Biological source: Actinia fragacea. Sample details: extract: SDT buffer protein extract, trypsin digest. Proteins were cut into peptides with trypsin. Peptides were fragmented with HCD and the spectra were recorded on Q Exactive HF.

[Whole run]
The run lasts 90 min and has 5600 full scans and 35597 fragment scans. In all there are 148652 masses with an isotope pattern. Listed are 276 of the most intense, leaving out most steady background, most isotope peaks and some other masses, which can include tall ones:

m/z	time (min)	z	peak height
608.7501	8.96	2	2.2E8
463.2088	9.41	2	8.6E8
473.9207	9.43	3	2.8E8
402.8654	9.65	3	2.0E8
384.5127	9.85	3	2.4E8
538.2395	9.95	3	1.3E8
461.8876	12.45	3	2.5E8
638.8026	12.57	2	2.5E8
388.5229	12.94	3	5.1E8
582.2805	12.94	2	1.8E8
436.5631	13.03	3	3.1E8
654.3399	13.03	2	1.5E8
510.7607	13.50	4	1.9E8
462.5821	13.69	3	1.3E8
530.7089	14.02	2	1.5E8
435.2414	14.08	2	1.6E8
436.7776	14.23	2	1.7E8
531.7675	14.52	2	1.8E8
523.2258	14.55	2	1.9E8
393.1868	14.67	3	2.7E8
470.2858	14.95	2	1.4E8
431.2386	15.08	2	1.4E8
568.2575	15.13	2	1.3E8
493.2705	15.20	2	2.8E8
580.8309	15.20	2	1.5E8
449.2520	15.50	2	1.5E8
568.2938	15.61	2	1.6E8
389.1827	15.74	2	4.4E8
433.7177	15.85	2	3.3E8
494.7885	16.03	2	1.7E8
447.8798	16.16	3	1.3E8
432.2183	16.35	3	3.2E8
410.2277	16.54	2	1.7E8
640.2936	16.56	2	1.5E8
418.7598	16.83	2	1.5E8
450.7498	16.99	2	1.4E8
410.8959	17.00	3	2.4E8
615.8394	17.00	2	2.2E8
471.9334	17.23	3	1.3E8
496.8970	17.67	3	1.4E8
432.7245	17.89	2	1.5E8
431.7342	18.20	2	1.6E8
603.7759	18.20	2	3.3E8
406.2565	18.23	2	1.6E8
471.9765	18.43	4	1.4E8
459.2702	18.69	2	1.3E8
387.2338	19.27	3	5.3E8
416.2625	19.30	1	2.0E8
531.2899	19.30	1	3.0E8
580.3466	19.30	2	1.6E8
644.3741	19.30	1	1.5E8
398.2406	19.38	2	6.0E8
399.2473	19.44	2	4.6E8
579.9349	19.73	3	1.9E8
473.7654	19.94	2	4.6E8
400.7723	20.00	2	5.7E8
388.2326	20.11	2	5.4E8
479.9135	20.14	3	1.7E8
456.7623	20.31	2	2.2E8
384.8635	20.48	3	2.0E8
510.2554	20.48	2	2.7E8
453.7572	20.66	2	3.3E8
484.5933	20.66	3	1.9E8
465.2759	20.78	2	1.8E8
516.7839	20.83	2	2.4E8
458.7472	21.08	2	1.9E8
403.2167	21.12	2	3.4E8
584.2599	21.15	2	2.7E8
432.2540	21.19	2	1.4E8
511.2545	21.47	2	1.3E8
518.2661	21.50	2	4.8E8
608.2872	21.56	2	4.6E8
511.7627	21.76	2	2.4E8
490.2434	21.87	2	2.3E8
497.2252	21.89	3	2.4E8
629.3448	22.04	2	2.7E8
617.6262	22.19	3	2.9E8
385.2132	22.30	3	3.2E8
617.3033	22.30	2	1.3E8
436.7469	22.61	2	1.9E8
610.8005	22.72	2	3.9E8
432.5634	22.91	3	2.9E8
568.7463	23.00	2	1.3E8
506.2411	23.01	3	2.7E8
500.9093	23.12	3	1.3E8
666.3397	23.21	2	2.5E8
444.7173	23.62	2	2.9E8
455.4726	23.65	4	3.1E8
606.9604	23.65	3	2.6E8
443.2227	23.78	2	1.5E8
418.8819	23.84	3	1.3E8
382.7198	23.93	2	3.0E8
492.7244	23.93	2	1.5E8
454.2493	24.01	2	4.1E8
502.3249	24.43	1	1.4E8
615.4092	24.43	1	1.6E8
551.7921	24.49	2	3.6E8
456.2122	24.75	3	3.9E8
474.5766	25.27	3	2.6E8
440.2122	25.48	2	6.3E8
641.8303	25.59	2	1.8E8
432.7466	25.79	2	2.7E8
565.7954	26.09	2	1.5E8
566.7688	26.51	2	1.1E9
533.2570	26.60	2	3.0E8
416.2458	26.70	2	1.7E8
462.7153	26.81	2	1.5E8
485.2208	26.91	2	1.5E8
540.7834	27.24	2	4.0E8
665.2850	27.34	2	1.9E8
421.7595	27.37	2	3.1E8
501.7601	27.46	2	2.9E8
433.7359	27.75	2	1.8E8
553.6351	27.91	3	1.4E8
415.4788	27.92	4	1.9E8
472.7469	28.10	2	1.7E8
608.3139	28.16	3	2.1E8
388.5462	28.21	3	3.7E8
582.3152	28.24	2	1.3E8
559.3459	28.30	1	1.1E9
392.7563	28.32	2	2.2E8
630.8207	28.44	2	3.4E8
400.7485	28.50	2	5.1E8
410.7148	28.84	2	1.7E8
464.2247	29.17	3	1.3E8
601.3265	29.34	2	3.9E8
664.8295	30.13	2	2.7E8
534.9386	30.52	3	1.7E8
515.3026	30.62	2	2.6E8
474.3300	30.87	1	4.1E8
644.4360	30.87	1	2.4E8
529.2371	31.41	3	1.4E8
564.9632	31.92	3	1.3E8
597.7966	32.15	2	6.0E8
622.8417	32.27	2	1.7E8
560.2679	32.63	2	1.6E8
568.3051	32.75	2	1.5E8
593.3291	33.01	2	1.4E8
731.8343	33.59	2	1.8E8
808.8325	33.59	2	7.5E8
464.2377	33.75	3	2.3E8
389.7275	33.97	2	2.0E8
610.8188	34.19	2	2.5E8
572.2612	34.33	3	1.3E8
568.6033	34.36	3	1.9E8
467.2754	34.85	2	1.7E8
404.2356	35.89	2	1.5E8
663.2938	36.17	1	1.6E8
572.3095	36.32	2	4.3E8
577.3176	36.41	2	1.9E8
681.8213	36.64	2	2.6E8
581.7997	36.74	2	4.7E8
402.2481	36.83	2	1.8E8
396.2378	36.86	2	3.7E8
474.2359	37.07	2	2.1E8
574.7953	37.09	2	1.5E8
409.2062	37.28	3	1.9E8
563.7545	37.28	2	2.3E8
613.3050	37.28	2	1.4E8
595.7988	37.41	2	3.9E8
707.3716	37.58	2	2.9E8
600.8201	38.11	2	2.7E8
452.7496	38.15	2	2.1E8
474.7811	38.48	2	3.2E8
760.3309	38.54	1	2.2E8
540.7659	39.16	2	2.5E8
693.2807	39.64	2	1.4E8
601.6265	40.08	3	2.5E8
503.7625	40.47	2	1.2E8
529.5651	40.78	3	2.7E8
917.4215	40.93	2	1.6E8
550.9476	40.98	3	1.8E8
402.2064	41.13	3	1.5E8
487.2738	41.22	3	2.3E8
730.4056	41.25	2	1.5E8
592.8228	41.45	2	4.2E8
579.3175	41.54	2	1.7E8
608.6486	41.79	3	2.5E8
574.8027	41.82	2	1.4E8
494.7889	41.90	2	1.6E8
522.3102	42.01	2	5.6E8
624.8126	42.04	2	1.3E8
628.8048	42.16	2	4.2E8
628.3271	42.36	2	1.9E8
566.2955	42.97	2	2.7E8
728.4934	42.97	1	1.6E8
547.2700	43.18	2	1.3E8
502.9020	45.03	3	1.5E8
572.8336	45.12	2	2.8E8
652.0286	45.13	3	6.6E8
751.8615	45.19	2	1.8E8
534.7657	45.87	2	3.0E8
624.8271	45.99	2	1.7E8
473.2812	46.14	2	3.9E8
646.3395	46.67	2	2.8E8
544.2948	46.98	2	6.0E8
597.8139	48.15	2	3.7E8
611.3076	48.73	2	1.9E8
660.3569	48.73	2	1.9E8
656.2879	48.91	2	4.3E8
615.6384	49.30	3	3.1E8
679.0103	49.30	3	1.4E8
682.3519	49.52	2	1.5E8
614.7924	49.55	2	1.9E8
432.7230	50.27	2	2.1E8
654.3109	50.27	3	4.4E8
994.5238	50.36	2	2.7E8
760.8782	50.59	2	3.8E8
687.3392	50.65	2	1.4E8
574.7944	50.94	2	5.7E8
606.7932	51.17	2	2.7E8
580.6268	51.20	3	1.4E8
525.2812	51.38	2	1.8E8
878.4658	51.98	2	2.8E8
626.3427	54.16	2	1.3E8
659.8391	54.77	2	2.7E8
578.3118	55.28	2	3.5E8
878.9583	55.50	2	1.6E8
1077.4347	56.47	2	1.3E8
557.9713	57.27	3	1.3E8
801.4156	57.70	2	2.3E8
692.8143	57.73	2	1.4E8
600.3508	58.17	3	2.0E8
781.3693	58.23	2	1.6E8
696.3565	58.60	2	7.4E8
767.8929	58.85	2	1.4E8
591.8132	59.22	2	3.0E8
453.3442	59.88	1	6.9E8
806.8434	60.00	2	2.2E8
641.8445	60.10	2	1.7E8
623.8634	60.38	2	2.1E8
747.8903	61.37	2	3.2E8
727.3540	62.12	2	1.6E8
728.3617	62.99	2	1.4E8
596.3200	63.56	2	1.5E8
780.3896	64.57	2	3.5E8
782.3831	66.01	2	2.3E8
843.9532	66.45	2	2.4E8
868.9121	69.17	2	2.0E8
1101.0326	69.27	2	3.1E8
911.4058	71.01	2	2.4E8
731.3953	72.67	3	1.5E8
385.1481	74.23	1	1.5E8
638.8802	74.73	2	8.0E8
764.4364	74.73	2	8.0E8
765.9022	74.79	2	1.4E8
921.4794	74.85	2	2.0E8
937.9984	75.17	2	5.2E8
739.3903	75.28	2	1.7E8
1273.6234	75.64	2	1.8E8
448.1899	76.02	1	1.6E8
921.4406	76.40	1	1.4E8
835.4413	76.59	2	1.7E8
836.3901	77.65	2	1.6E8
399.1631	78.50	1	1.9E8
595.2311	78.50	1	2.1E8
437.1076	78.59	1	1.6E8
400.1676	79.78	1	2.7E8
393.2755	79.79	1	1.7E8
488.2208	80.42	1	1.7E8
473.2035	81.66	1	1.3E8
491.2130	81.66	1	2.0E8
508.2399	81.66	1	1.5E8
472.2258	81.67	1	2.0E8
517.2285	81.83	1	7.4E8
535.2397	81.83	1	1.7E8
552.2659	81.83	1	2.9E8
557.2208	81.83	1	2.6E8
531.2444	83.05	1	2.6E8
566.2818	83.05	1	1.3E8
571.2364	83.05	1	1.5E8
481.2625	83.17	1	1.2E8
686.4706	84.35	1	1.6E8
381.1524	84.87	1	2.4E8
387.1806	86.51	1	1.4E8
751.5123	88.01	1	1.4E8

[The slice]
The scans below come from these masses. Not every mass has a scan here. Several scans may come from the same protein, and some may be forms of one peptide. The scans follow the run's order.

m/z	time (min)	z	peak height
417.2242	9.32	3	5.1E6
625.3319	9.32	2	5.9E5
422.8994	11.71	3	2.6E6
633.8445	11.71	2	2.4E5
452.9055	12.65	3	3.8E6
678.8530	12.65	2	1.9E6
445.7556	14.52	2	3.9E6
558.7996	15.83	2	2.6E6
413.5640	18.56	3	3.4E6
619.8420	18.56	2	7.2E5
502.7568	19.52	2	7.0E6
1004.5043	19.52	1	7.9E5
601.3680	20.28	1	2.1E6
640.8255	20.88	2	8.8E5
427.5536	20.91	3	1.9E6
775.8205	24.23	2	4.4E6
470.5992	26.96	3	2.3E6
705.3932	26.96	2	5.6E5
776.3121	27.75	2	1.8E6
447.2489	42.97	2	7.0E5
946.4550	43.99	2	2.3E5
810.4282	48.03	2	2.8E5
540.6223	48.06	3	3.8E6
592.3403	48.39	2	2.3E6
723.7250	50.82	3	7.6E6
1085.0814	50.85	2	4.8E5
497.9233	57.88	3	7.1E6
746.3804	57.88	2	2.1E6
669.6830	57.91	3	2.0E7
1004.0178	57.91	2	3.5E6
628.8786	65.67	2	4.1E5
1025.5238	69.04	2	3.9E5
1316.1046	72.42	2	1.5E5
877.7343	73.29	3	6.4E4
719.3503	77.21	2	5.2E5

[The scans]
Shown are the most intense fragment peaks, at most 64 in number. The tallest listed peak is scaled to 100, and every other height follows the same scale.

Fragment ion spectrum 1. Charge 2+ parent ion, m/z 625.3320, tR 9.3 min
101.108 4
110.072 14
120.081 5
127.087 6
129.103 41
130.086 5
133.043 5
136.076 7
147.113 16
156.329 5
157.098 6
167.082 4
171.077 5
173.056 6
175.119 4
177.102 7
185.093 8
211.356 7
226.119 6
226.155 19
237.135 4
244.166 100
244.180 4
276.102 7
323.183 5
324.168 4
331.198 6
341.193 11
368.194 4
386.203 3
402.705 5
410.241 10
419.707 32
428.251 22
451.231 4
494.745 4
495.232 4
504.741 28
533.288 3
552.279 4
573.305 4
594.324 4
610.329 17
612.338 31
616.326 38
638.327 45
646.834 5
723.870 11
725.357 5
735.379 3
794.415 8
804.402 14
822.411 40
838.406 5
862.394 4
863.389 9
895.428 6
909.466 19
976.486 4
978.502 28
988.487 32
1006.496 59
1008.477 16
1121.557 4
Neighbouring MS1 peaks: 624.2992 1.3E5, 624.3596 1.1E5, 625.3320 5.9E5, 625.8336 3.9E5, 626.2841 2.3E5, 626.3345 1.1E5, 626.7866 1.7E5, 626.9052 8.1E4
Fragment assignments: 147.11 y1, 244.17 y2, 331.20 y3, 428.25 y4, 612.34 y6, 909.47 y9, 533.29 y10++, 185.09 b2, 341.19 b3, 638.33 b6, 735.38 b7, 368.19 b7++, 822.41 b8, 1006.50 b10, 552.28 b11++, 129.10 y1-H2O, 130.09 y1-NH3, 226.16 y2-H2O, 410.24 y4-H2O, 594.32 y6-H2O, 573.31 y11-NH3++, 167.08 b2-H2O, 323.18 b3-H2O, 324.17 b3-NH3, 804.40 b8-H2O, 402.71 b8-H2O++, 451.23 b9-H2O++, 988.49 b10-H2O, 494.75 b10-H2O++, 157.10 a2, 610.33 a6, 794.42 a8, 978.50 a10, 616.33 precursor-H2O++, 101.11 immonium K
Top hit: SPRPAEPSPSPK, 99%
Protein: Uncharacterized protein LOC116288480 isoform X1 (LOC116288480, A0A6P8H6L8, Actinia tenebrosa)

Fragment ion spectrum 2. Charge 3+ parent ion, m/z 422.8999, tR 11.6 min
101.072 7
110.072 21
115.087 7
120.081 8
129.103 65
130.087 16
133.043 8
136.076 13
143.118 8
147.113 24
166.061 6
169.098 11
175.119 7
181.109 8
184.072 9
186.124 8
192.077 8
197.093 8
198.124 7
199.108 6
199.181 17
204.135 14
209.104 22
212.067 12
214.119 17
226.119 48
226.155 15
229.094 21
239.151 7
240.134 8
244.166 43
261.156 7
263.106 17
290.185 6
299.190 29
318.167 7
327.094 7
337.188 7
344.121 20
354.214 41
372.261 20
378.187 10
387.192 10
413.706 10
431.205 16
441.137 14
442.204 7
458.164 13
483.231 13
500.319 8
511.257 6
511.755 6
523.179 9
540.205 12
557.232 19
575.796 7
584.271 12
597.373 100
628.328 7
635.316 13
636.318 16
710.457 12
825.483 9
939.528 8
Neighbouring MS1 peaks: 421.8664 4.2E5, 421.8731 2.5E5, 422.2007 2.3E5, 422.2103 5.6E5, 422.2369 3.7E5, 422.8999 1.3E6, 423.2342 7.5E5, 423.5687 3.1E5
Fragment assignments: 147.11 y1, 244.17 y2, 372.26 y3, 500.32 y4, 597.37 y5, 299.19 y5++, 710.46 y6, 825.48 y7, 939.53 y8, 214.12 b2, 442.20 b4, 557.23 b5, 129.10 y1-H2O, 130.09 y1-NH3, 226.16 y2-H2O, 575.80 y10-NH3++, 197.09 b2-NH3, 540.21 b5-NH3, 186.12 a2, 344.12 int. NND, 354.21 int. PQK, 458.16 int. NNND, 101.07 immonium Q
Top hit: VNNNDLPQKPK, 99%
Protein: Uncharacterized protein LOC116288480 isoform X1 (LOC116288480, A0A6P8H6L8, Actinia tenebrosa)

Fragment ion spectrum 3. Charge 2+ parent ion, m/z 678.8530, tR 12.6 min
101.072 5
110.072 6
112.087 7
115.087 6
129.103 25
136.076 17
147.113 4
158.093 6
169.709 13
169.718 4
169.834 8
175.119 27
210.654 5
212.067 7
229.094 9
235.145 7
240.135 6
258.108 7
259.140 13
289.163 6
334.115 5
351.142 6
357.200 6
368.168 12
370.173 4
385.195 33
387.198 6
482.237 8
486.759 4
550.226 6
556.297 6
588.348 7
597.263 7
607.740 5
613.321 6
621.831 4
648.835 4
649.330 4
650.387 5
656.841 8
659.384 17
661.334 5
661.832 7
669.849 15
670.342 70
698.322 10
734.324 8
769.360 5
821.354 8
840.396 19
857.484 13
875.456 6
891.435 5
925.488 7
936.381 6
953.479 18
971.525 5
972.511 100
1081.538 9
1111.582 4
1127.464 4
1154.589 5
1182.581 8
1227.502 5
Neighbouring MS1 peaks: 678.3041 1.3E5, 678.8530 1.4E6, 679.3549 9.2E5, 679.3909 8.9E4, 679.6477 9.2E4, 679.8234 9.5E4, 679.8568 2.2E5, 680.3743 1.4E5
Fragment assignments: 175.12 y1, 588.35 y5, 659.38 y6, 875.46 y8, 972.51 y9, 486.76 y9++, 621.83 y11++, 229.09 b2, 385.20 b3, 698.32 b6, 769.36 b7, 840.40 b8, 953.48 b9, 1081.54 b10, 1182.58 b11, 158.09 y1-NH3, 259.14 y2-NH3, 387.20 y3-NH3, 1111.58 y10-NH3, 556.30 y10-NH3++, 613.32 y11-NH3++, 212.07 b2-NH3, 368.17 b3-NH3, 357.20 a3, 925.49 a9, 1154.59 a11, 669.85 precursor-H2O++, 670.34 precursor-NH3++, 101.07 immonium Q, 112.09 immonium R-NH3
Top hit: NNRPSEAALQTR, 99%
Protein: Clathrin heavy chain (LOC116303332, A0A6P8IR16, Actinia tenebrosa)

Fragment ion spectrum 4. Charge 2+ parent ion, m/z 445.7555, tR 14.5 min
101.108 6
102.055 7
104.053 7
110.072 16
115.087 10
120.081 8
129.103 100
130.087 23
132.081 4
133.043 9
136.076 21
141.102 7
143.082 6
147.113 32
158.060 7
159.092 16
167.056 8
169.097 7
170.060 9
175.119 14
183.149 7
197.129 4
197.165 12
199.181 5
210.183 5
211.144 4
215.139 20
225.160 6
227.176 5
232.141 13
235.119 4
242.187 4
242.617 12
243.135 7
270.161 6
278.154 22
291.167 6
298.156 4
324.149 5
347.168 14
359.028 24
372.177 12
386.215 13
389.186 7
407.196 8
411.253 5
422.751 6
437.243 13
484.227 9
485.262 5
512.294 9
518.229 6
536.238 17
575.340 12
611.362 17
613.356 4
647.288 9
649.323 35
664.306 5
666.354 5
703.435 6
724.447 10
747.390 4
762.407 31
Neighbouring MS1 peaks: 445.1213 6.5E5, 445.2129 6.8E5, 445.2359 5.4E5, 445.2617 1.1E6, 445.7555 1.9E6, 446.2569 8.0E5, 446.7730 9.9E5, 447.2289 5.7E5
Fragment assignments: 147.11 y1, 278.15 y2, 407.20 y3, 536.24 y4, 649.32 y5, 762.41 y6, 242.19 b2, 613.36 b5, 129.10 y1-H2O, 130.09 y1-NH3, 389.19 y3-H2O, 518.23 y4-H2O, 225.16 b2-NH3, 101.11 a1, 437.24 precursor-NH3++, 372.18 int. IEE, 485.26 int. LIEE, 102.06 immonium E, 104.05 immonium M
Top hit: KLIEEMK, 98%
Protein: Reticulocalbin-3 (LOC116295890, A0A6P8HTJ0, Actinia tenebrosa)

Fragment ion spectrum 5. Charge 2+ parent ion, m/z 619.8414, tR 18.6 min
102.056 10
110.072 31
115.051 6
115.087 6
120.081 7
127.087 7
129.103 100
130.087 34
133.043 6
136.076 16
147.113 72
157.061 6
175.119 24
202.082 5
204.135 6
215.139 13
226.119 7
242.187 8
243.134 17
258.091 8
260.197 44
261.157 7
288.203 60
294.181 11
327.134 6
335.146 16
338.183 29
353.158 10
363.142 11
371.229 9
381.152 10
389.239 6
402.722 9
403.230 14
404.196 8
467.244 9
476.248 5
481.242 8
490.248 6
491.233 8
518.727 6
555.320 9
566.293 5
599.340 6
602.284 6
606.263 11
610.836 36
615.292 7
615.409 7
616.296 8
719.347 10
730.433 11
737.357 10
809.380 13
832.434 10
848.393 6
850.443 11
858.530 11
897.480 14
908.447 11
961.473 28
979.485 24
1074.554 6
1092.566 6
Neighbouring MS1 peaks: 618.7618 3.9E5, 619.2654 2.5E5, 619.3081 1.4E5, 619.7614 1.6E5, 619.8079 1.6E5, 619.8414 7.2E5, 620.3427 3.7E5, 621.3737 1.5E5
Fragment assignments: 147.11 y1, 260.20 y2, 389.24 y3, 615.41 y5, 730.43 y6, 858.53 y7, 555.32 y10++, 381.15 b4, 737.36 b7, 850.44 b8, 979.49 b9, 490.25 b9++, 1092.57 b10, 129.10 y1-H2O, 130.09 y1-NH3, 242.19 y2-H2O, 371.23 y3-H2O, 363.14 b4-H2O, 491.23 b5-H2O, 606.26 b6-H2O, 719.35 b7-H2O, 832.43 b8-H2O, 961.47 b9-H2O, 481.24 b9-H2O++, 1074.55 b10-H2O, 102.06 a1, 353.16 a4, 610.84 precursor-H2O++, 115.05 int. GG, 215.14 int. LE-CO, 243.13 int. LE, 110.07 immonium H
Top hit: EGGHKDLLEIK, 99%
Protein: Uncharacterized protein LOC116288480 isoform X1 (LOC116288480, A0A6P8H6L8, Actinia tenebrosa)

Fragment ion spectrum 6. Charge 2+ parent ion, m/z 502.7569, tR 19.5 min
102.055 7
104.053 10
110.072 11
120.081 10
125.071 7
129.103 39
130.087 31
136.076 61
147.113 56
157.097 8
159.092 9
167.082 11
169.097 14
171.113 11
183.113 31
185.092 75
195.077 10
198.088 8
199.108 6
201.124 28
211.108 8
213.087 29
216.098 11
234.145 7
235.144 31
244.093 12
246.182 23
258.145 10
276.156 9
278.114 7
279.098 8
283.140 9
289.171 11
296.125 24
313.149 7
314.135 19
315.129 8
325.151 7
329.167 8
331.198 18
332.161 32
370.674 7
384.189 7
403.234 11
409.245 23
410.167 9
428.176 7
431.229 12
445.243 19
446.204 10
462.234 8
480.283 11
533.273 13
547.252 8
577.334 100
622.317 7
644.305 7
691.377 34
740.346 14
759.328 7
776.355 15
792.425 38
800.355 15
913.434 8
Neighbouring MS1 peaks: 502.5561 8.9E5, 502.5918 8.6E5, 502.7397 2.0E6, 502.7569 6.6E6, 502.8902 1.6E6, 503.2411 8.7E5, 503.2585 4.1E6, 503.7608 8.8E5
Fragment assignments: 147.11 y1, 246.18 y2, 409.25 y3, 480.28 y4, 577.33 y5, 289.17 y5++, 691.38 y6, 792.43 y7, 445.24 y8++, 213.09 b2, 314.14 b3, 428.18 b4, 759.33 b7, 129.10 y1-H2O, 130.09 y1-NH3, 195.08 b2-H2O, 296.13 b3-H2O, 410.17 b4-H2O, 185.09 a2, 169.10 int. PA, 171.11 int. PT-CO, 198.09 int. TN-H2O, 199.11 int. PT, 216.10 int. TN, 283.14 int. NPA, 313.15 int. PTN, 332.16 int. PAY, 384.19 int. TNPA, 431.23 int. PAYV, 446.20 int. NPAY, 644.31 int. PTNPAY, 136.08 immonium Y
Top hit: DPTNPAYVK, 99%
Protein: Uncharacterized protein LOC116308307 (LOC116308307, A0A6P8J3G8, Actinia tenebrosa)

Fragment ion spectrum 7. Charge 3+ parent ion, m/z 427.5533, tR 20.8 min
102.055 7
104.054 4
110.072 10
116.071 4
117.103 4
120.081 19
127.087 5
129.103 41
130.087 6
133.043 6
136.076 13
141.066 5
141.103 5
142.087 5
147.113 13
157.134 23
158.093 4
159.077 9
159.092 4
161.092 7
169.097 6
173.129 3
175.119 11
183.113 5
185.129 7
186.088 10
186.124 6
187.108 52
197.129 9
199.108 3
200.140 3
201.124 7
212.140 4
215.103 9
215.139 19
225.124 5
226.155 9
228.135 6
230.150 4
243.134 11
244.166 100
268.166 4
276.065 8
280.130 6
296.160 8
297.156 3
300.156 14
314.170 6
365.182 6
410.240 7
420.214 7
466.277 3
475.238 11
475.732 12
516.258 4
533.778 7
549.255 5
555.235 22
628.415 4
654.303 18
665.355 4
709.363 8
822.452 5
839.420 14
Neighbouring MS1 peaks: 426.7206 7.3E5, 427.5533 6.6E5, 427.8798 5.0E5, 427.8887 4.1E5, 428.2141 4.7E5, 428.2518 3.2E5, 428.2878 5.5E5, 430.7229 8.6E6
Fragment assignments: 175.12 y1, 555.24 y4, 654.30 y5, 839.42 y6, 420.21 y6++, 533.78 y8++, 215.10 b2, 314.17 b3, 158.09 y1-NH3, 475.73 y7-NH3++, 296.16 b3-H2O, 187.11 a2, 133.04 immonium C(cam), 136.08 immonium Y
Top hit: DVVQK[Carbamidomethyl]VGC[Carbamidomethyl]YR, 90%
Protein: Uncharacterized protein LOC116308307 (LOC116308307, A0A6P8J3G8, Actinia tenebrosa)

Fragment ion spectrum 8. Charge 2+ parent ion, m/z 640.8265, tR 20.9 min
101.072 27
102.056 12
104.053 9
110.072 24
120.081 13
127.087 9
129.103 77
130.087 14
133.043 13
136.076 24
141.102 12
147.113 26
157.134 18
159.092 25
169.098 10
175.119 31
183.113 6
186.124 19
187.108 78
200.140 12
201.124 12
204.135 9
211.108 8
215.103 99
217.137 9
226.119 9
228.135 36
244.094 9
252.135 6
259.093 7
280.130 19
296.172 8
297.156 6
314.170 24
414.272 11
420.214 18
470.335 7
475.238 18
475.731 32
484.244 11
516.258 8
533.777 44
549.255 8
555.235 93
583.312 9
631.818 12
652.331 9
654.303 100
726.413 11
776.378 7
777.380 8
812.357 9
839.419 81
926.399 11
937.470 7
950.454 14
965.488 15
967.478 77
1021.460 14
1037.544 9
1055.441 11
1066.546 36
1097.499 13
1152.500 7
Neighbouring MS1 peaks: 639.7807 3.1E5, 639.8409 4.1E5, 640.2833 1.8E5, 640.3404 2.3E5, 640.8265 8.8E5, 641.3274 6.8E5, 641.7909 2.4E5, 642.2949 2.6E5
Same neutral mass as scan 7, in a different charge state and at about the same time. Recurring here: scan 7's b2, b3, y1, y4, y5, y6, y6++ and y8++.
Fragment assignments: 175.12 y1, 555.24 y4, 654.30 y5, 839.42 y6, 420.21 y6++, 967.48 y7, 484.24 y7++, 1066.55 y8, 533.78 y8++, 583.31 y9++, 215.10 b2, 314.17 b3, 726.41 b6, 950.45 y7-NH3, 475.73 y7-NH3++, 187.11 a2, 631.82 precursor-H2O++, 200.14 int. VQ-CO, 228.14 int. VQ, 101.07 immonium Q, 133.04 immonium C(cam), 136.08 immonium Y
Top hit: DVVQK[Carbamidomethyl]VGC[Carbamidomethyl]YR, 90%
Protein: Uncharacterized protein LOC116308307 (LOC116308307, A0A6P8J3G8, Actinia tenebrosa)

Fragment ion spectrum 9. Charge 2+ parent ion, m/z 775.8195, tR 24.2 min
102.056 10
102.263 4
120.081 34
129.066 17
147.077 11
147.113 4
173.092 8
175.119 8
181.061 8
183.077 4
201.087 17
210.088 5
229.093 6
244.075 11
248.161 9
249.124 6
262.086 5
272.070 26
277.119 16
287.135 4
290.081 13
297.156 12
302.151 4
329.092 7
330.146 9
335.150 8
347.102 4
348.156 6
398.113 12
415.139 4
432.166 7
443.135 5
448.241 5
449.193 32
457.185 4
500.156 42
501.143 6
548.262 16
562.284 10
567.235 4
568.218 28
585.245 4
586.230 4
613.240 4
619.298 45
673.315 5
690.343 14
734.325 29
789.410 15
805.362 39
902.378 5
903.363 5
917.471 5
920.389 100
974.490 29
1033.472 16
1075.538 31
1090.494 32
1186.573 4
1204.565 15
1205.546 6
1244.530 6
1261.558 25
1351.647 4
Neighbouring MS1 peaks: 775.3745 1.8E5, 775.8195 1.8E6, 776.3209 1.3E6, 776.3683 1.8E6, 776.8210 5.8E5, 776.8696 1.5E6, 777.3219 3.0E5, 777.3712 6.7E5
Fragment assignments: 175.12 y1, 335.15 y2, 449.19 y3, 548.26 y4, 619.30 y5, 734.33 y6, 805.36 y7, 920.39 y8, 1033.47 y9, 1090.49 y10, 1261.56 y12, 290.08 b2, 347.10 b3, 432.17 y3-NH3, 902.38 y8-H2O, 903.36 y8-NH3, 1244.53 y12-NH3, 272.07 b2-H2O, 329.09 b3-H2O, 443.14 b4-H2O, 500.16 b5-H2O, 501.14 b5-NH3, 613.24 b6-H2O, 102.06 a1, 262.09 a2, 229.09 int. GNG
Top hit: EC[Carbamidomethyl]GNGIDADAVNC[Carbamidomethyl]R, 99%
Protein: Uncharacterized protein LOC116307697 (LOC116307697, A0A6P8J2R6, Actinia tenebrosa)

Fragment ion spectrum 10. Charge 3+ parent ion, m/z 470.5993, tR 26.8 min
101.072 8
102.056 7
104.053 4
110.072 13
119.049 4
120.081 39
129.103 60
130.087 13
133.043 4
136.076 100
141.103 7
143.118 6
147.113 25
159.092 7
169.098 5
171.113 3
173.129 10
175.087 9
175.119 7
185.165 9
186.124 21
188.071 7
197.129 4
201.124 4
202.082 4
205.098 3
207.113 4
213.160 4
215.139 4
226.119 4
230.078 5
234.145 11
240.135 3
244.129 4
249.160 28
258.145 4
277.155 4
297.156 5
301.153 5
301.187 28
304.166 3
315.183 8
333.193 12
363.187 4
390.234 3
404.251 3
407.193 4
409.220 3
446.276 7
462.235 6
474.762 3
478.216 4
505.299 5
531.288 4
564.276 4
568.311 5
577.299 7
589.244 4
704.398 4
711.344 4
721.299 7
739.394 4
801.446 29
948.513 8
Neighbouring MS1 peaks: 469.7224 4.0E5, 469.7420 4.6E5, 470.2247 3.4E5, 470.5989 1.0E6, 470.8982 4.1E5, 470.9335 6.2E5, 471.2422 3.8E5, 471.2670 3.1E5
Fragment assignments: 147.11 y1, 234.15 y2, 404.25 y4, 505.30 y5, 704.40 y7, 801.45 y8, 948.51 y9, 474.76 y9++, 277.16 b2, 129.10 y1-H2O, 130.09 y1-NH3, 249.16 a2, 141.10 int. PA-CO, 143.12 int. LG-CO, 169.10 int. PA, 171.11 int. LG, 186.12 int. GK, 240.14 int. AVS-H2O, 258.15 int. AVS, 297.16 int. PAQ, 301.15 int. AQT, 333.19 int. GKF, 446.28 int. LGKF, 568.31 int. PAQTAV, 101.07 immonium Q, 120.08 immonium F, 136.08 immonium Y
Top hit: YLGKFPAQTAVSK, 99%
Protein: Uncharacterized protein LOC116306860 (LOC116306860, A0A6P8J081, Actinia tenebrosa)

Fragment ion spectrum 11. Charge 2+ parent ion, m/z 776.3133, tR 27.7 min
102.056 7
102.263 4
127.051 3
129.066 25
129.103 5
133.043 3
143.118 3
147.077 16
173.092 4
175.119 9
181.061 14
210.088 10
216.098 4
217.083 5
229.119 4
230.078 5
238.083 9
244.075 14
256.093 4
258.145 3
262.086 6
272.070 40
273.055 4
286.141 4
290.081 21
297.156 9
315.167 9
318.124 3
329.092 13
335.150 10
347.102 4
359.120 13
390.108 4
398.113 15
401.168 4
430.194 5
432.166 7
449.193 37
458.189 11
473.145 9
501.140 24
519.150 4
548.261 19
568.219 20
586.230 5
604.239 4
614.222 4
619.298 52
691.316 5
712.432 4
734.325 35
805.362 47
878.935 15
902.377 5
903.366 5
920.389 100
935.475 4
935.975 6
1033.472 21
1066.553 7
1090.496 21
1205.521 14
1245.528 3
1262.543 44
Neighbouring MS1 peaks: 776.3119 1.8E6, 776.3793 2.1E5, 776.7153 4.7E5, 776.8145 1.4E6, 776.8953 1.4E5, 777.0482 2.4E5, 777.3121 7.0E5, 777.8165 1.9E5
Against scan 9, the neutral mass is about 0.99 Da heavier. Recurring here: scan 9's y3, y4, y5, y6, y7, y8, y9 and y10. Moved by the same mass: scan 9's y12 to 1262.54.
Fragment assignments: 175.12 y1, 335.15 y2, 449.19 y3, 548.26 y4, 619.30 y5, 734.33 y6, 805.36 y7, 920.39 y8, 1033.47 y9, 1090.50 y10, 1205.52 y11, 1262.54 y12, 290.08 b2, 347.10 b3, 519.15 b5, 318.12 y2-NH3, 432.17 y3-NH3, 902.38 y8-H2O, 903.37 y8-NH3, 1245.53 y12-NH3, 272.07 b2-H2O, 329.09 b3-H2O, 501.14 b5-H2O, 614.22 b6-H2O, 102.06 a1, 262.09 a2, 229.12 int. ID, 230.08 int. GN[Deamidated]G, 286.14 int. N[Deamidated]GI, 390.11 int. C[Carbamidomethyl]GN[Deamidated]G, 401.17 int. N[Deamidated]GID, 133.04 immonium C(cam)
Top hit: EC[Carbamidomethyl]GN[Deamidated]GIDADAVNC[Carbamidomethyl]R, 99%
Protein: Uncharacterized protein LOC116307697 (LOC116307697, A0A6P8J2R6, Actinia tenebrosa)

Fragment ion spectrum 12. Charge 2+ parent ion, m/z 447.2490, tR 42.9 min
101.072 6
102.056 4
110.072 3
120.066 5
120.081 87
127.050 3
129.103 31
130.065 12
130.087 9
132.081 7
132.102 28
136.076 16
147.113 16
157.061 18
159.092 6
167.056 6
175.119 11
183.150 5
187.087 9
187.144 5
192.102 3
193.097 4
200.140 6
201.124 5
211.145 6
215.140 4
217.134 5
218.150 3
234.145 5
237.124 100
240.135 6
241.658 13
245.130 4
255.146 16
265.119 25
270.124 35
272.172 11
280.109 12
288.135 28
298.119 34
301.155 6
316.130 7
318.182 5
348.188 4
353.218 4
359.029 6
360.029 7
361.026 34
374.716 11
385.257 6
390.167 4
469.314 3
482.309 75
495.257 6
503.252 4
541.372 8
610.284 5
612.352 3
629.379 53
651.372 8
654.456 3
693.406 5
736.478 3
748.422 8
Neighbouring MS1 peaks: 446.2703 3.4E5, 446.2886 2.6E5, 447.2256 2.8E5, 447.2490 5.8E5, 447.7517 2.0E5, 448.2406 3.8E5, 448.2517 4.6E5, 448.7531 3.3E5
Fragment assignments: 175.12 y1, 272.17 y2, 385.26 y3, 482.31 y4, 241.66 y4++, 629.38 y5, 265.12 b2, 255.15 y2-NH3, 612.35 y5-NH3, 237.12 a2, 183.15 int. PL-CO, 211.15 int. PL, 217.13 int. FP-CO, 245.13 int. FP, 120.08 immonium F, 136.08 immonium Y
Top hit: TYFPLPR, 99%
Protein: Uncharacterized protein LOC116304709 (LOC116304709, A0A6P8ITK5, Actinia tenebrosa)

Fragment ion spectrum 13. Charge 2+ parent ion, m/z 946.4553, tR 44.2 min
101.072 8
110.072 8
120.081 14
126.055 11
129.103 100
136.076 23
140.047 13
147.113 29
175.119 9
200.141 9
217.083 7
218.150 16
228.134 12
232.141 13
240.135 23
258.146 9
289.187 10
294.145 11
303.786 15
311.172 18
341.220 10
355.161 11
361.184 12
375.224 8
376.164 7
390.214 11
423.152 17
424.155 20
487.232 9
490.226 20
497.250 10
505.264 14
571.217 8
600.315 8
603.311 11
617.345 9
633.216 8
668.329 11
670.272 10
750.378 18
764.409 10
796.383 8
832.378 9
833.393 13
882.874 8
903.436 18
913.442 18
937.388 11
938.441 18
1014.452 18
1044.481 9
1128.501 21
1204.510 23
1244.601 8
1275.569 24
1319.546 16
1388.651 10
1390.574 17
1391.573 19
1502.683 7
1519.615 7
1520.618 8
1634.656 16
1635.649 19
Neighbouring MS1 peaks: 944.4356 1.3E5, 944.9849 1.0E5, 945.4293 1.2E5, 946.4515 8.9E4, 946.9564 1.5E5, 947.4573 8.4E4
Fragment assignments: no assignments
Top hit: no reliable match

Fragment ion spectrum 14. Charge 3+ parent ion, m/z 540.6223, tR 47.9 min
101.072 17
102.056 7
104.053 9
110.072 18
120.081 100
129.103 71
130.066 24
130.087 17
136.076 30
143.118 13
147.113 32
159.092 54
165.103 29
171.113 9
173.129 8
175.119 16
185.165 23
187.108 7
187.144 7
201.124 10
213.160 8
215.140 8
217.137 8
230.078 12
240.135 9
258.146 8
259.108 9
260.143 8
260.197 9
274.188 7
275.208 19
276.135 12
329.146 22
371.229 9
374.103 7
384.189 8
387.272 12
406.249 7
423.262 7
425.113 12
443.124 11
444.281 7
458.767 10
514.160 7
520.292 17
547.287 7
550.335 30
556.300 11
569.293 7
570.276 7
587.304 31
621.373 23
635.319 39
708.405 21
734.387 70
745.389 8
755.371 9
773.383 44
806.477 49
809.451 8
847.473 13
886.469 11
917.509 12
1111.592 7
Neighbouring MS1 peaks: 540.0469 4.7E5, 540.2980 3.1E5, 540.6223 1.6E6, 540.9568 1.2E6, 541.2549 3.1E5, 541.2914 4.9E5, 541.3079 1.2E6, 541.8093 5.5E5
Fragment assignments: 147.11 y1, 275.21 y2, 406.25 y3, 520.29 y4, 635.32 y5, 734.39 y6, 847.47 y7, 258.15 b2, 371.23 b3, 587.30 b5, 773.38 b6, 886.47 b7, 129.10 y1-H2O, 130.09 y1-NH3, 240.14 b2-H2O, 569.29 b5-H2O, 570.28 b5-NH3, 755.37 b6-H2O, 745.39 a6, 329.15 int. VDN, 102.06 immonium E, 104.05 immonium M, 159.09 immonium W
Top hit: KELTDWIVDNMKK, 99%
Protein: Reticulocalbin-3 (LOC116295890, A0A6P8HTJ0, Actinia tenebrosa)

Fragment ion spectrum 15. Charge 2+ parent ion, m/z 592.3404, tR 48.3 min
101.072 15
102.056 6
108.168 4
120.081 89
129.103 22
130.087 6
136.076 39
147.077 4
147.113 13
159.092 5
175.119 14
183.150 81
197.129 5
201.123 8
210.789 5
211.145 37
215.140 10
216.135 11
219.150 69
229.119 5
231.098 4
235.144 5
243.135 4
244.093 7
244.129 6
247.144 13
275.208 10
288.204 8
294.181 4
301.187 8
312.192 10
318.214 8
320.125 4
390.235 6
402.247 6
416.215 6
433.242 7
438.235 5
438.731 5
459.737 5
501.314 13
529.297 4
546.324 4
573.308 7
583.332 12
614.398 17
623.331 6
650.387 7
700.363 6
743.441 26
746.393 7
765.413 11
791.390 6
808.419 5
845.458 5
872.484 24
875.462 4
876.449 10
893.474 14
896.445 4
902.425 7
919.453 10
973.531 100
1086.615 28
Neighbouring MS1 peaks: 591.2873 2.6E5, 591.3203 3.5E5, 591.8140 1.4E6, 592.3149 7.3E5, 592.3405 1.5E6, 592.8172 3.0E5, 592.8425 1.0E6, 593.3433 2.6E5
Fragment assignments: 175.12 y1, 288.20 y2, 402.25 y3, 501.31 y4, 614.40 y5, 743.44 y6, 872.48 y7, 973.53 y8, 1086.62 y9, 211.15 b2, 312.19 b3, 294.18 b3-H2O, 183.15 a2, 583.33 precursor-H2O++, 197.13 int. LT-H2O, 215.14 int. LT, 231.10 int. TE, 243.14 int. EL, 102.06 immonium E
Top hit: PLTEELVNIR, 99%
Protein: Uncharacterized protein LOC116308307 (LOC116308307, A0A6P8J3G8, Actinia tenebrosa)

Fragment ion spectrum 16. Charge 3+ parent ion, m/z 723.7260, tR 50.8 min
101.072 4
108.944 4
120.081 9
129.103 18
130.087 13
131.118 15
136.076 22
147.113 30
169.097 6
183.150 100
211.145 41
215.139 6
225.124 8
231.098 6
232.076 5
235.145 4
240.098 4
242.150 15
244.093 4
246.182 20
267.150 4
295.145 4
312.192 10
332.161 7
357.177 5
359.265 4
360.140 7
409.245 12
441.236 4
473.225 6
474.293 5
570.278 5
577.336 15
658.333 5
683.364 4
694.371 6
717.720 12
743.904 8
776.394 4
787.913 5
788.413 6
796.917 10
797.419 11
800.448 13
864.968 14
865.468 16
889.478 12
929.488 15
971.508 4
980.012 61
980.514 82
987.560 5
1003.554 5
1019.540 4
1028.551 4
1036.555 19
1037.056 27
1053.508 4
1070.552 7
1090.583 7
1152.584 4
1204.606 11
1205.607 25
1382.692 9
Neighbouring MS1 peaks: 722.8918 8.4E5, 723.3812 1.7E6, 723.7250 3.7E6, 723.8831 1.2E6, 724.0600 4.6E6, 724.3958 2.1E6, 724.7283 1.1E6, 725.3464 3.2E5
Relative to scan 6, the neutral mass is about 1164.66 Da heavier. Recurring here: that scan's y1, y2, y3 and y5.
Fragment assignments: 147.11 y1, 246.18 y2, 409.25 y3, 577.34 y5, 889.48 y8, 694.37 y12++, 743.90 y13++, 800.45 y14++, 864.97 y15++, 929.49 y16++, 980.01 y17++, 1036.56 y18++, 211.15 b2, 312.19 b3, 441.24 b4, 570.28 b5, 683.36 b6, 796.92 b14++, 129.10 y1-H2O, 130.09 y1-NH3, 971.51 y17-NH3++, 787.91 b14-H2O++, 183.15 a2, 717.72 precursor-H2O+++, 169.10 int. PA, 215.14 int. LT, 231.10 int. TE, 332.16 int. PAY, 360.14 int. TEE, 473.23 int. LTEE, 136.08 immonium Y, 788.41 b14-H2O++ isotope, 797.42 b14++ isotope, 865.47 y15++ isotope, 980.51 y17++ isotope, 1037.06 y18++ isotope
Top hit: PLTEELVNIRDPTNPAYVK, 99%
Protein: Uncharacterized protein LOC116308307 (LOC116308307, A0A6P8J3G8, Actinia tenebrosa)

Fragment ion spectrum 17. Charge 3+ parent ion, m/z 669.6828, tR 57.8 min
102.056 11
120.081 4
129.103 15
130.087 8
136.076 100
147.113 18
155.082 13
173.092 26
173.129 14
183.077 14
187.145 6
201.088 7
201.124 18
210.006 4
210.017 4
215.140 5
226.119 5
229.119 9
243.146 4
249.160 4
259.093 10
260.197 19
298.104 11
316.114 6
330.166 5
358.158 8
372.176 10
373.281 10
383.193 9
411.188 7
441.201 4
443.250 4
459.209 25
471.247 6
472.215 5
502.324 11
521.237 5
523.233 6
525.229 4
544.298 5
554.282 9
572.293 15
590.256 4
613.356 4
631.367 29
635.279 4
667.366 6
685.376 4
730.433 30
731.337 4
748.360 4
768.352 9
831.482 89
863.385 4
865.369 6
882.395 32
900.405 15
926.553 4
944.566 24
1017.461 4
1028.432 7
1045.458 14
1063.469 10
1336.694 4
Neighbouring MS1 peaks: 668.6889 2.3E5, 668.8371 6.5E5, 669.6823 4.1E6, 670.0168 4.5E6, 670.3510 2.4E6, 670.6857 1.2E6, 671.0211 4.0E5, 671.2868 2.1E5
Fragment assignments: 147.11 y1, 260.20 y2, 373.28 y3, 187.15 y3++, 502.32 y4, 631.37 y5, 730.43 y6, 831.48 y7, 944.57 y8, 1336.69 y11, 201.09 b2, 316.11 b3, 900.41 b8, 1063.47 b9, 129.10 y1-H2O, 130.09 y1-NH3, 613.36 y5-H2O, 926.55 y8-H2O, 183.08 b2-H2O, 298.10 b3-H2O, 411.19 b4-H2O, 525.23 b5-H2O, 768.35 b7-H2O, 882.40 b8-H2O, 1045.46 b9-H2O, 523.23 b9-H2O++, 102.06 a1, 173.09 a2, 173.13 int. TV-CO, 201.12 int. TV, 215.14 int. LT, 229.12 int. DL, 243.15 int. NK, 259.09 int. EE, 330.17 int. TVE, 358.16 int. VEE, 372.18 int. EEI, 443.25 int. LTVE, 459.21 int. TVEE, 471.25 int. VEEI, 472.22 int. NKDN, 521.24 int. KDNY, 136.08 immonium Y
Top hit: EADLNKDNYLTVEEIIK, 99%
Protein: Reticulocalbin-3 (LOC116295890, A0A6P8HTJ0, Actinia tenebrosa)

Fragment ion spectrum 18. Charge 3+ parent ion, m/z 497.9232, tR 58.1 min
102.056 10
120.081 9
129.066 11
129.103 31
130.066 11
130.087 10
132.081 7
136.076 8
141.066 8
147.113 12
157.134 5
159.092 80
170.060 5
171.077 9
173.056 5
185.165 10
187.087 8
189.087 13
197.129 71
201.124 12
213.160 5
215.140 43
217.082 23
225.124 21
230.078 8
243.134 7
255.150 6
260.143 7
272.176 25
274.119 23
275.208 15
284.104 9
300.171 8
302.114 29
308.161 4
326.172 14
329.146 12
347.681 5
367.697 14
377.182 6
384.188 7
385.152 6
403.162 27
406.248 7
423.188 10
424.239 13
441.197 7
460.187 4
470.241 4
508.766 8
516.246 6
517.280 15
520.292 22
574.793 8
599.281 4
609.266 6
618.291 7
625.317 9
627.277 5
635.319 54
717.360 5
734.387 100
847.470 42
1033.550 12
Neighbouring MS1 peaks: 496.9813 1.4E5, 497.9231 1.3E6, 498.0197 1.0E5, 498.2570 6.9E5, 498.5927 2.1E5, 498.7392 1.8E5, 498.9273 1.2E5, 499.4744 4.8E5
Against scan 14, the neutral mass is about 128.10 Da lighter. Shared peaks include scan 14's y1, y2, y3, y4, y5, y6 and y7. Shifted by that mass: scan 14's b3 to 243.13 (b2 here).
Fragment assignments: 147.11 y1, 275.21 y2, 406.25 y3, 520.29 y4, 635.32 y5, 734.39 y6, 367.70 y6++, 847.47 y7, 424.24 y7++, 1033.55 y8, 517.28 y8++, 574.79 y9++, 625.32 y10++, 243.13 b2, 129.10 y1-H2O, 130.09 y1-NH3, 618.29 y5-NH3, 717.36 y6-NH3, 508.77 y8-NH3++, 225.12 b2-H2O, 326.17 b3-H2O, 441.20 b4-H2O, 627.28 b5-H2O, 102.06 a1, 215.14 a2, 185.17 int. IV-CO, 189.09 int. TD-CO, 213.16 int. IV, 217.08 int. TD, 230.08 int. DN, 260.14 int. MK, 272.18 int. WI-CO, 274.12 int. DW-CO, 300.17 int. WI, 302.11 int. DW, 329.15 int. VDN, 385.15 int. TDW-H2O, 403.16 int. TDW, 460.19 int. VDNM, 516.25 int. LTDW, 159.09 immonium W
Top hit: ELTDWIVDNMKK, 99%
Protein: Reticulocalbin-3 (LOC116295890, A0A6P8HTJ0, Actinia tenebrosa)

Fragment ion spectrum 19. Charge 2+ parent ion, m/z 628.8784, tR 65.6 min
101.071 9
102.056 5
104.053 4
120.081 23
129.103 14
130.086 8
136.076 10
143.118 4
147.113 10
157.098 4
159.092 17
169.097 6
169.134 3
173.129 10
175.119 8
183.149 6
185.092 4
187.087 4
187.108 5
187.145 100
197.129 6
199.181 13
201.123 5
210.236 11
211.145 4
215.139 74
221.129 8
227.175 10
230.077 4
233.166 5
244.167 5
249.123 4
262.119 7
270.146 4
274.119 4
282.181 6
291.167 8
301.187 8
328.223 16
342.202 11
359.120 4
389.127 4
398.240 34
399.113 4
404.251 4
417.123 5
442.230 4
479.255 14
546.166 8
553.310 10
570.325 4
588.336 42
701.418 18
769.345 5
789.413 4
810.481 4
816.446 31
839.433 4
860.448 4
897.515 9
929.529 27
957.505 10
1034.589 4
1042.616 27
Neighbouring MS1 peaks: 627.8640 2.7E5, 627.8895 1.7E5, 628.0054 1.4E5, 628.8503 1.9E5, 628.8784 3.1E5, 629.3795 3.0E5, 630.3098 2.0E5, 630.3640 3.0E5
Fragment assignments: 147.11 y1, 291.17 y3, 404.25 y4, 588.34 y6, 701.42 y7, 816.45 y8, 929.53 y9, 1042.62 y10, 215.14 b2, 328.22 b3, 129.10 y1-H2O, 130.09 y1-NH3, 570.33 y6-H2O, 197.13 b2-H2O, 187.15 a2, 157.10 int. PS-CO, 173.13 int. SI-CO, 183.15 int. LP-CO, 185.09 int. PS, 199.18 int. IL-CO, 201.12 int. SI, 211.15 int. LP, 227.18 int. IL, 342.20 int. LLD, 442.23 int. PSIGS
Top hit: TILLDLPSIGSK, 99%
Protein: Vacuolar protein sorting-associated protein 53 homolog (LOC116294048, A0A6P8HXN3, Actinia tenebrosa)

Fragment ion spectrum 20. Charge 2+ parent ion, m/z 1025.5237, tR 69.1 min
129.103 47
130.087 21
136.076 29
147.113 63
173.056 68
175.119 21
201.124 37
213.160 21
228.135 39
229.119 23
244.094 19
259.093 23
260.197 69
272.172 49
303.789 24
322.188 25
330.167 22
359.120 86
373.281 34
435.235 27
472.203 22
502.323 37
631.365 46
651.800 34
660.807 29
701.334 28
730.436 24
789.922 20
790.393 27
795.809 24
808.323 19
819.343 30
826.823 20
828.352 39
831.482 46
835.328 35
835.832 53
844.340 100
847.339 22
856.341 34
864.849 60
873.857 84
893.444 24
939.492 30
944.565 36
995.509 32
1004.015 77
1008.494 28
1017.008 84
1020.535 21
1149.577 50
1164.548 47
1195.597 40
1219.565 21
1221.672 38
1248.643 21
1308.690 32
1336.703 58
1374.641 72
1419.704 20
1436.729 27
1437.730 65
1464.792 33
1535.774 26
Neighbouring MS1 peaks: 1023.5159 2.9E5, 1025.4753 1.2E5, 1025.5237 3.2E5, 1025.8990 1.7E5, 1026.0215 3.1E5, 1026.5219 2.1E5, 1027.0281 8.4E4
Compared with scan 17, the neutral mass is about 43.01 Da heavier. Shared peaks include scan 17's y2, y3, y4, y5, y6, y7, y8 and y11. Moved by the same mass: scan 17's b2 to 244.09, b3 to 359.12.
Fragment assignments: 147.11 y1, 260.20 y2, 373.28 y3, 502.32 y4, 631.37 y5, 730.44 y6, 831.48 y7, 944.57 y8, 1221.67 y10, 1336.70 y11, 1464.79 y12, 789.92 y13++, 939.49 y16++, 173.06 b1, 244.09 b2, 359.12 b3, 472.20 b4, 1219.57 b10, 660.81 b11++, 129.10 y1-H2O, 130.09 y1-NH3, 651.80 b11-H2O++, 701.33 b12-H2O++, 1017.01 precursor-NH3++, 330.17 int. TVE, 136.08 immonium Y
Top hit: [Carbamyl]-EADLNKDNYLTVEEIIK, 90%
Protein: Reticulocalbin-3 (LOC116295890, A0A6P8HTJ0, Actinia tenebrosa)

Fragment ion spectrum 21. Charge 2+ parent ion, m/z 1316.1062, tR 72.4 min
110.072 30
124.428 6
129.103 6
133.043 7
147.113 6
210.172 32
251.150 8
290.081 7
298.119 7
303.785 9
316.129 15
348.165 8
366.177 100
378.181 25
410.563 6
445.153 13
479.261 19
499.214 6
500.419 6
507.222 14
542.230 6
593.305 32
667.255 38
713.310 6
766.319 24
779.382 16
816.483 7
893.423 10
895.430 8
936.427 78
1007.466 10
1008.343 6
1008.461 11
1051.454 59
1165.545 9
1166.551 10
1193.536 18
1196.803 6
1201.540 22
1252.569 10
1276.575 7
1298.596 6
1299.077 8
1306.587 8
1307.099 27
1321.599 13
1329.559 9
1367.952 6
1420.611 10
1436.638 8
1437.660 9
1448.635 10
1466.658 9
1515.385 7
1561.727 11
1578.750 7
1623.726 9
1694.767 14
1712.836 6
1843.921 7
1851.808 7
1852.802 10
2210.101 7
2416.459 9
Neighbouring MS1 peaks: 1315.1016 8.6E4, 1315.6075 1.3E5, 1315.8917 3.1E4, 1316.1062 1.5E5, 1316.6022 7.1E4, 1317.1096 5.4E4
Fragment assignments: 147.11 y1, 378.18 y3, 507.22 y4, 667.26 y5, 766.32 y6, 936.43 y8, 1051.45 y9, 1436.64 y13, 1201.54 y20++, 366.18 b3, 479.26 b4, 1008.46 b8, 1466.66 b12, 1694.77 b14, 129.10 y1-H2O, 348.17 b3-H2O, 1448.64 b12-H2O, 1561.73 b13-H2O, 1306.59 precursor-H2O++, 251.15 int. LH, 290.08 int. C[Carbamidomethyl]E, 110.07 immonium H, 133.04 immonium C(cam), 1307.10 precursor-H2O++ isotope
Top hit: DLHLDWNNWQGSLDGLVC[Carbamidomethyl]EC[Carbamidomethyl]AK isolated at M+1, 90%
Protein: a variant or close relative of Uncharacterized protein LOC116308307 (LOC116308307, A0A6P8J3G8, Actinia tenebrosa)

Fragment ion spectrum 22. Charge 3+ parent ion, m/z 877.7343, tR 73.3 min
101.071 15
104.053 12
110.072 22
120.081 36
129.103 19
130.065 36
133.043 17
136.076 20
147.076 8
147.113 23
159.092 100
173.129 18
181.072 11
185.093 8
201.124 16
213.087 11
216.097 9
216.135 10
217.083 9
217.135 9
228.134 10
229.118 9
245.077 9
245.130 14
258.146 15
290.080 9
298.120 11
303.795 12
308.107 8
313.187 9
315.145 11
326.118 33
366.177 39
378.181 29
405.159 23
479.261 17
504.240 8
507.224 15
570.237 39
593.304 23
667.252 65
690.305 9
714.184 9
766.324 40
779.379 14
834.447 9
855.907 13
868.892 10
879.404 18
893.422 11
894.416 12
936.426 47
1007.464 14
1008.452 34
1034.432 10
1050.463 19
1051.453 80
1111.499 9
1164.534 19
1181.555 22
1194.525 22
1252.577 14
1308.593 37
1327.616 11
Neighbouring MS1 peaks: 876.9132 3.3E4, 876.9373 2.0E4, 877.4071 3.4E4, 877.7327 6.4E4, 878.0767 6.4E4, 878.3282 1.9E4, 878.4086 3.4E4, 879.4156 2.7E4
Fragment assignments: 147.11 y1, 378.18 y3, 507.22 y4, 667.25 y5, 766.32 y6, 879.40 y7, 936.43 y8, 1051.45 y9, 1164.53 y10, 1308.59 y12, 868.89 y15++, 229.12 b2, 366.18 b3, 479.26 b4, 894.42 b7, 1008.45 b8, 1194.53 b9, 690.31 b11++, 129.10 y1-H2O, 1034.43 y9-NH3, 201.12 a2, 258.15 int. GSL, 290.08 int. C[Carbamidomethyl]E, 315.15 int. WQ, 101.07 immonium Q, 110.07 immonium H, 133.04 immonium C(cam), 159.09 immonium W
Top hit: DLHLDWNNWQGSLDGLVC[Carbamidomethyl]EC[Carbamidomethyl]AK isolated at M+1, 99%
Protein: a variant or close relative of Uncharacterized protein LOC116308307 (LOC116308307, A0A6P8J3G8, Actinia tenebrosa)

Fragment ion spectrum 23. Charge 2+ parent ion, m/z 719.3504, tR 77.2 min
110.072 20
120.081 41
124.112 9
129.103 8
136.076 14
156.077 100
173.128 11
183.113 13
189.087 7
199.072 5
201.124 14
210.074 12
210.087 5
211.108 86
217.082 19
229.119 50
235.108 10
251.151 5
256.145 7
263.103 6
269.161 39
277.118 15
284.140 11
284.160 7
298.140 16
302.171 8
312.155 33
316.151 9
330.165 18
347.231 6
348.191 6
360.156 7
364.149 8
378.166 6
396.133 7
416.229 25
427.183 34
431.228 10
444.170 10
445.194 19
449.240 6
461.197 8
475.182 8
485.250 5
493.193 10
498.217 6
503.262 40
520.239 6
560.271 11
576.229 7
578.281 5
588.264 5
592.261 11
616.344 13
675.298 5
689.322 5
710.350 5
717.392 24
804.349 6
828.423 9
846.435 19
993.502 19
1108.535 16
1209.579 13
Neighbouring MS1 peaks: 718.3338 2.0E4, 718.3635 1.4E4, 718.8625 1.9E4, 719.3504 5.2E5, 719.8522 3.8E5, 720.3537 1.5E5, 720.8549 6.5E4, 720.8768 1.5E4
Fragment assignments: no assignments
Top hit: unidentified

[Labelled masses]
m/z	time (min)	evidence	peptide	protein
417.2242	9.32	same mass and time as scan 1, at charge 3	SPRPAEPSPSPK	Uncharacterized protein LOC116288480 isoform X1 (A0A6P8H6L8)
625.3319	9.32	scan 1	SPRPAEPSPSPK	Uncharacterized protein LOC116288480 isoform X1 (A0A6P8H6L8)
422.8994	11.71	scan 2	VNNNDLPQKPK	Uncharacterized protein LOC116288480 isoform X1 (A0A6P8H6L8)
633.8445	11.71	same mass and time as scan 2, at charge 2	VNNNDLPQKPK	Uncharacterized protein LOC116288480 isoform X1 (A0A6P8H6L8)
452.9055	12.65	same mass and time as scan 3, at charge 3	NNRPSEAALQTR	Clathrin heavy chain (A0A6P8IR16)
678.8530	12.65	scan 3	NNRPSEAALQTR	Clathrin heavy chain (A0A6P8IR16)
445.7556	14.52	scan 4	KLIEEMK	Reticulocalbin-3 (A0A6P8HTJ0)
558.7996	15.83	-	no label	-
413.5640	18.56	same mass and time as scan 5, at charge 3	EGGHKDLLEIK	Uncharacterized protein LOC116288480 isoform X1 (A0A6P8H6L8)
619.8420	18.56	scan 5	EGGHKDLLEIK	Uncharacterized protein LOC116288480 isoform X1 (A0A6P8H6L8)
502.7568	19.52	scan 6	DPTNPAYVK	Uncharacterized protein LOC116308307 (A0A6P8J3G8)
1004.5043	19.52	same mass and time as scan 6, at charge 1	DPTNPAYVK	Uncharacterized protein LOC116308307 (A0A6P8J3G8)
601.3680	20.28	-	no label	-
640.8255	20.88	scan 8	DVVQK[Carbamidomethyl]VGC[Carbamidomethyl]YR	Uncharacterized protein LOC116308307 (A0A6P8J3G8)
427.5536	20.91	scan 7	DVVQK[Carbamidomethyl]VGC[Carbamidomethyl]YR	Uncharacterized protein LOC116308307 (A0A6P8J3G8)
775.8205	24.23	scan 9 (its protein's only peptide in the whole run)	EC[Carbamidomethyl]GNGIDADAVNC[Carbamidomethyl]R	Uncharacterized protein LOC116307697 (A0A6P8J2R6) (rests on one peptide)
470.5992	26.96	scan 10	YLGKFPAQTAVSK	Uncharacterized protein LOC116306860 (A0A6P8J081)
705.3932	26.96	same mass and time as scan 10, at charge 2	YLGKFPAQTAVSK	Uncharacterized protein LOC116306860 (A0A6P8J081)
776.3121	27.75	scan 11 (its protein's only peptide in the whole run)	EC[Carbamidomethyl]GN[Deamidated]GIDADAVNC[Carbamidomethyl]R	Uncharacterized protein LOC116307697 (A0A6P8J2R6) (rests on one peptide)
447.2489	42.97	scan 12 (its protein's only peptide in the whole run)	TYFPLPR	Uncharacterized protein LOC116304709 (A0A6P8ITK5) (rests on one peptide)
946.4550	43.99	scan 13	no label	-
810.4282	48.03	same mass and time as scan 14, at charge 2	KELTDWIVDNMKK	Reticulocalbin-3 (A0A6P8HTJ0)
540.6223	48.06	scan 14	KELTDWIVDNMKK	Reticulocalbin-3 (A0A6P8HTJ0)
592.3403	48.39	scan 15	PLTEELVNIR	Uncharacterized protein LOC116308307 (A0A6P8J3G8)
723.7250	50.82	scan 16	PLTEELVNIRDPTNPAYVK	Uncharacterized protein LOC116308307 (A0A6P8J3G8)
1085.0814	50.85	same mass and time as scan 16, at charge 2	PLTEELVNIRDPTNPAYVK	Uncharacterized protein LOC116308307 (A0A6P8J3G8)
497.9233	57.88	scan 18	ELTDWIVDNMKK	Reticulocalbin-3 (A0A6P8HTJ0)
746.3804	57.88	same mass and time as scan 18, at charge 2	ELTDWIVDNMKK	Reticulocalbin-3 (A0A6P8HTJ0)
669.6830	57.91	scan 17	EADLNKDNYLTVEEIIK	Reticulocalbin-3 (A0A6P8HTJ0)
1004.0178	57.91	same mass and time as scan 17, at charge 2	EADLNKDNYLTVEEIIK	Reticulocalbin-3 (A0A6P8HTJ0)
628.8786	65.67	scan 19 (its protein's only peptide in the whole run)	TILLDLPSIGSK	Vacuolar protein sorting-associated protein 53 homolog (A0A6P8HXN3) (rests on one peptide)
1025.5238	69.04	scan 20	[Carbamyl]-EADLNKDNYLTVEEIIK	Reticulocalbin-3 (A0A6P8HTJ0)
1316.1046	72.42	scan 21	DLHLDWNNWQGSLDGLVC[Carbamidomethyl]EC[Carbamidomethyl]AK isolated at M+1	a variant or close relative of Uncharacterized protein LOC116308307 (A0A6P8J3G8)
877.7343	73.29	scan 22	DLHLDWNNWQGSLDGLVC[Carbamidomethyl]EC[Carbamidomethyl]AK isolated at M+1	a variant or close relative of Uncharacterized protein LOC116308307 (A0A6P8J3G8)
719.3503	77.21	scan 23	no label	-

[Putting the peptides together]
- Scans 1, 2 and 5: 3 peptides of Uncharacterized protein LOC116288480 isoform X1 (LOC116288480, A0A6P8H6L8, Actinia tenebrosa). These scans cover residues 70-81, 96-106 and 184-194 of its 366 residues.
- Scans 4, 14, 17, 18 and 20: 4 peptides of Reticulocalbin-3 (LOC116295890, A0A6P8HTJ0, Actinia tenebrosa). These scans cover residues 95-107, 150-156 and 279-295 of its 318 residues.
- Scans 6, 7, 8, 15, 16, 21 and 22: 5 peptides of Uncharacterized protein LOC116308307 (LOC116308307, A0A6P8J3G8, Actinia tenebrosa) or of its close relatives.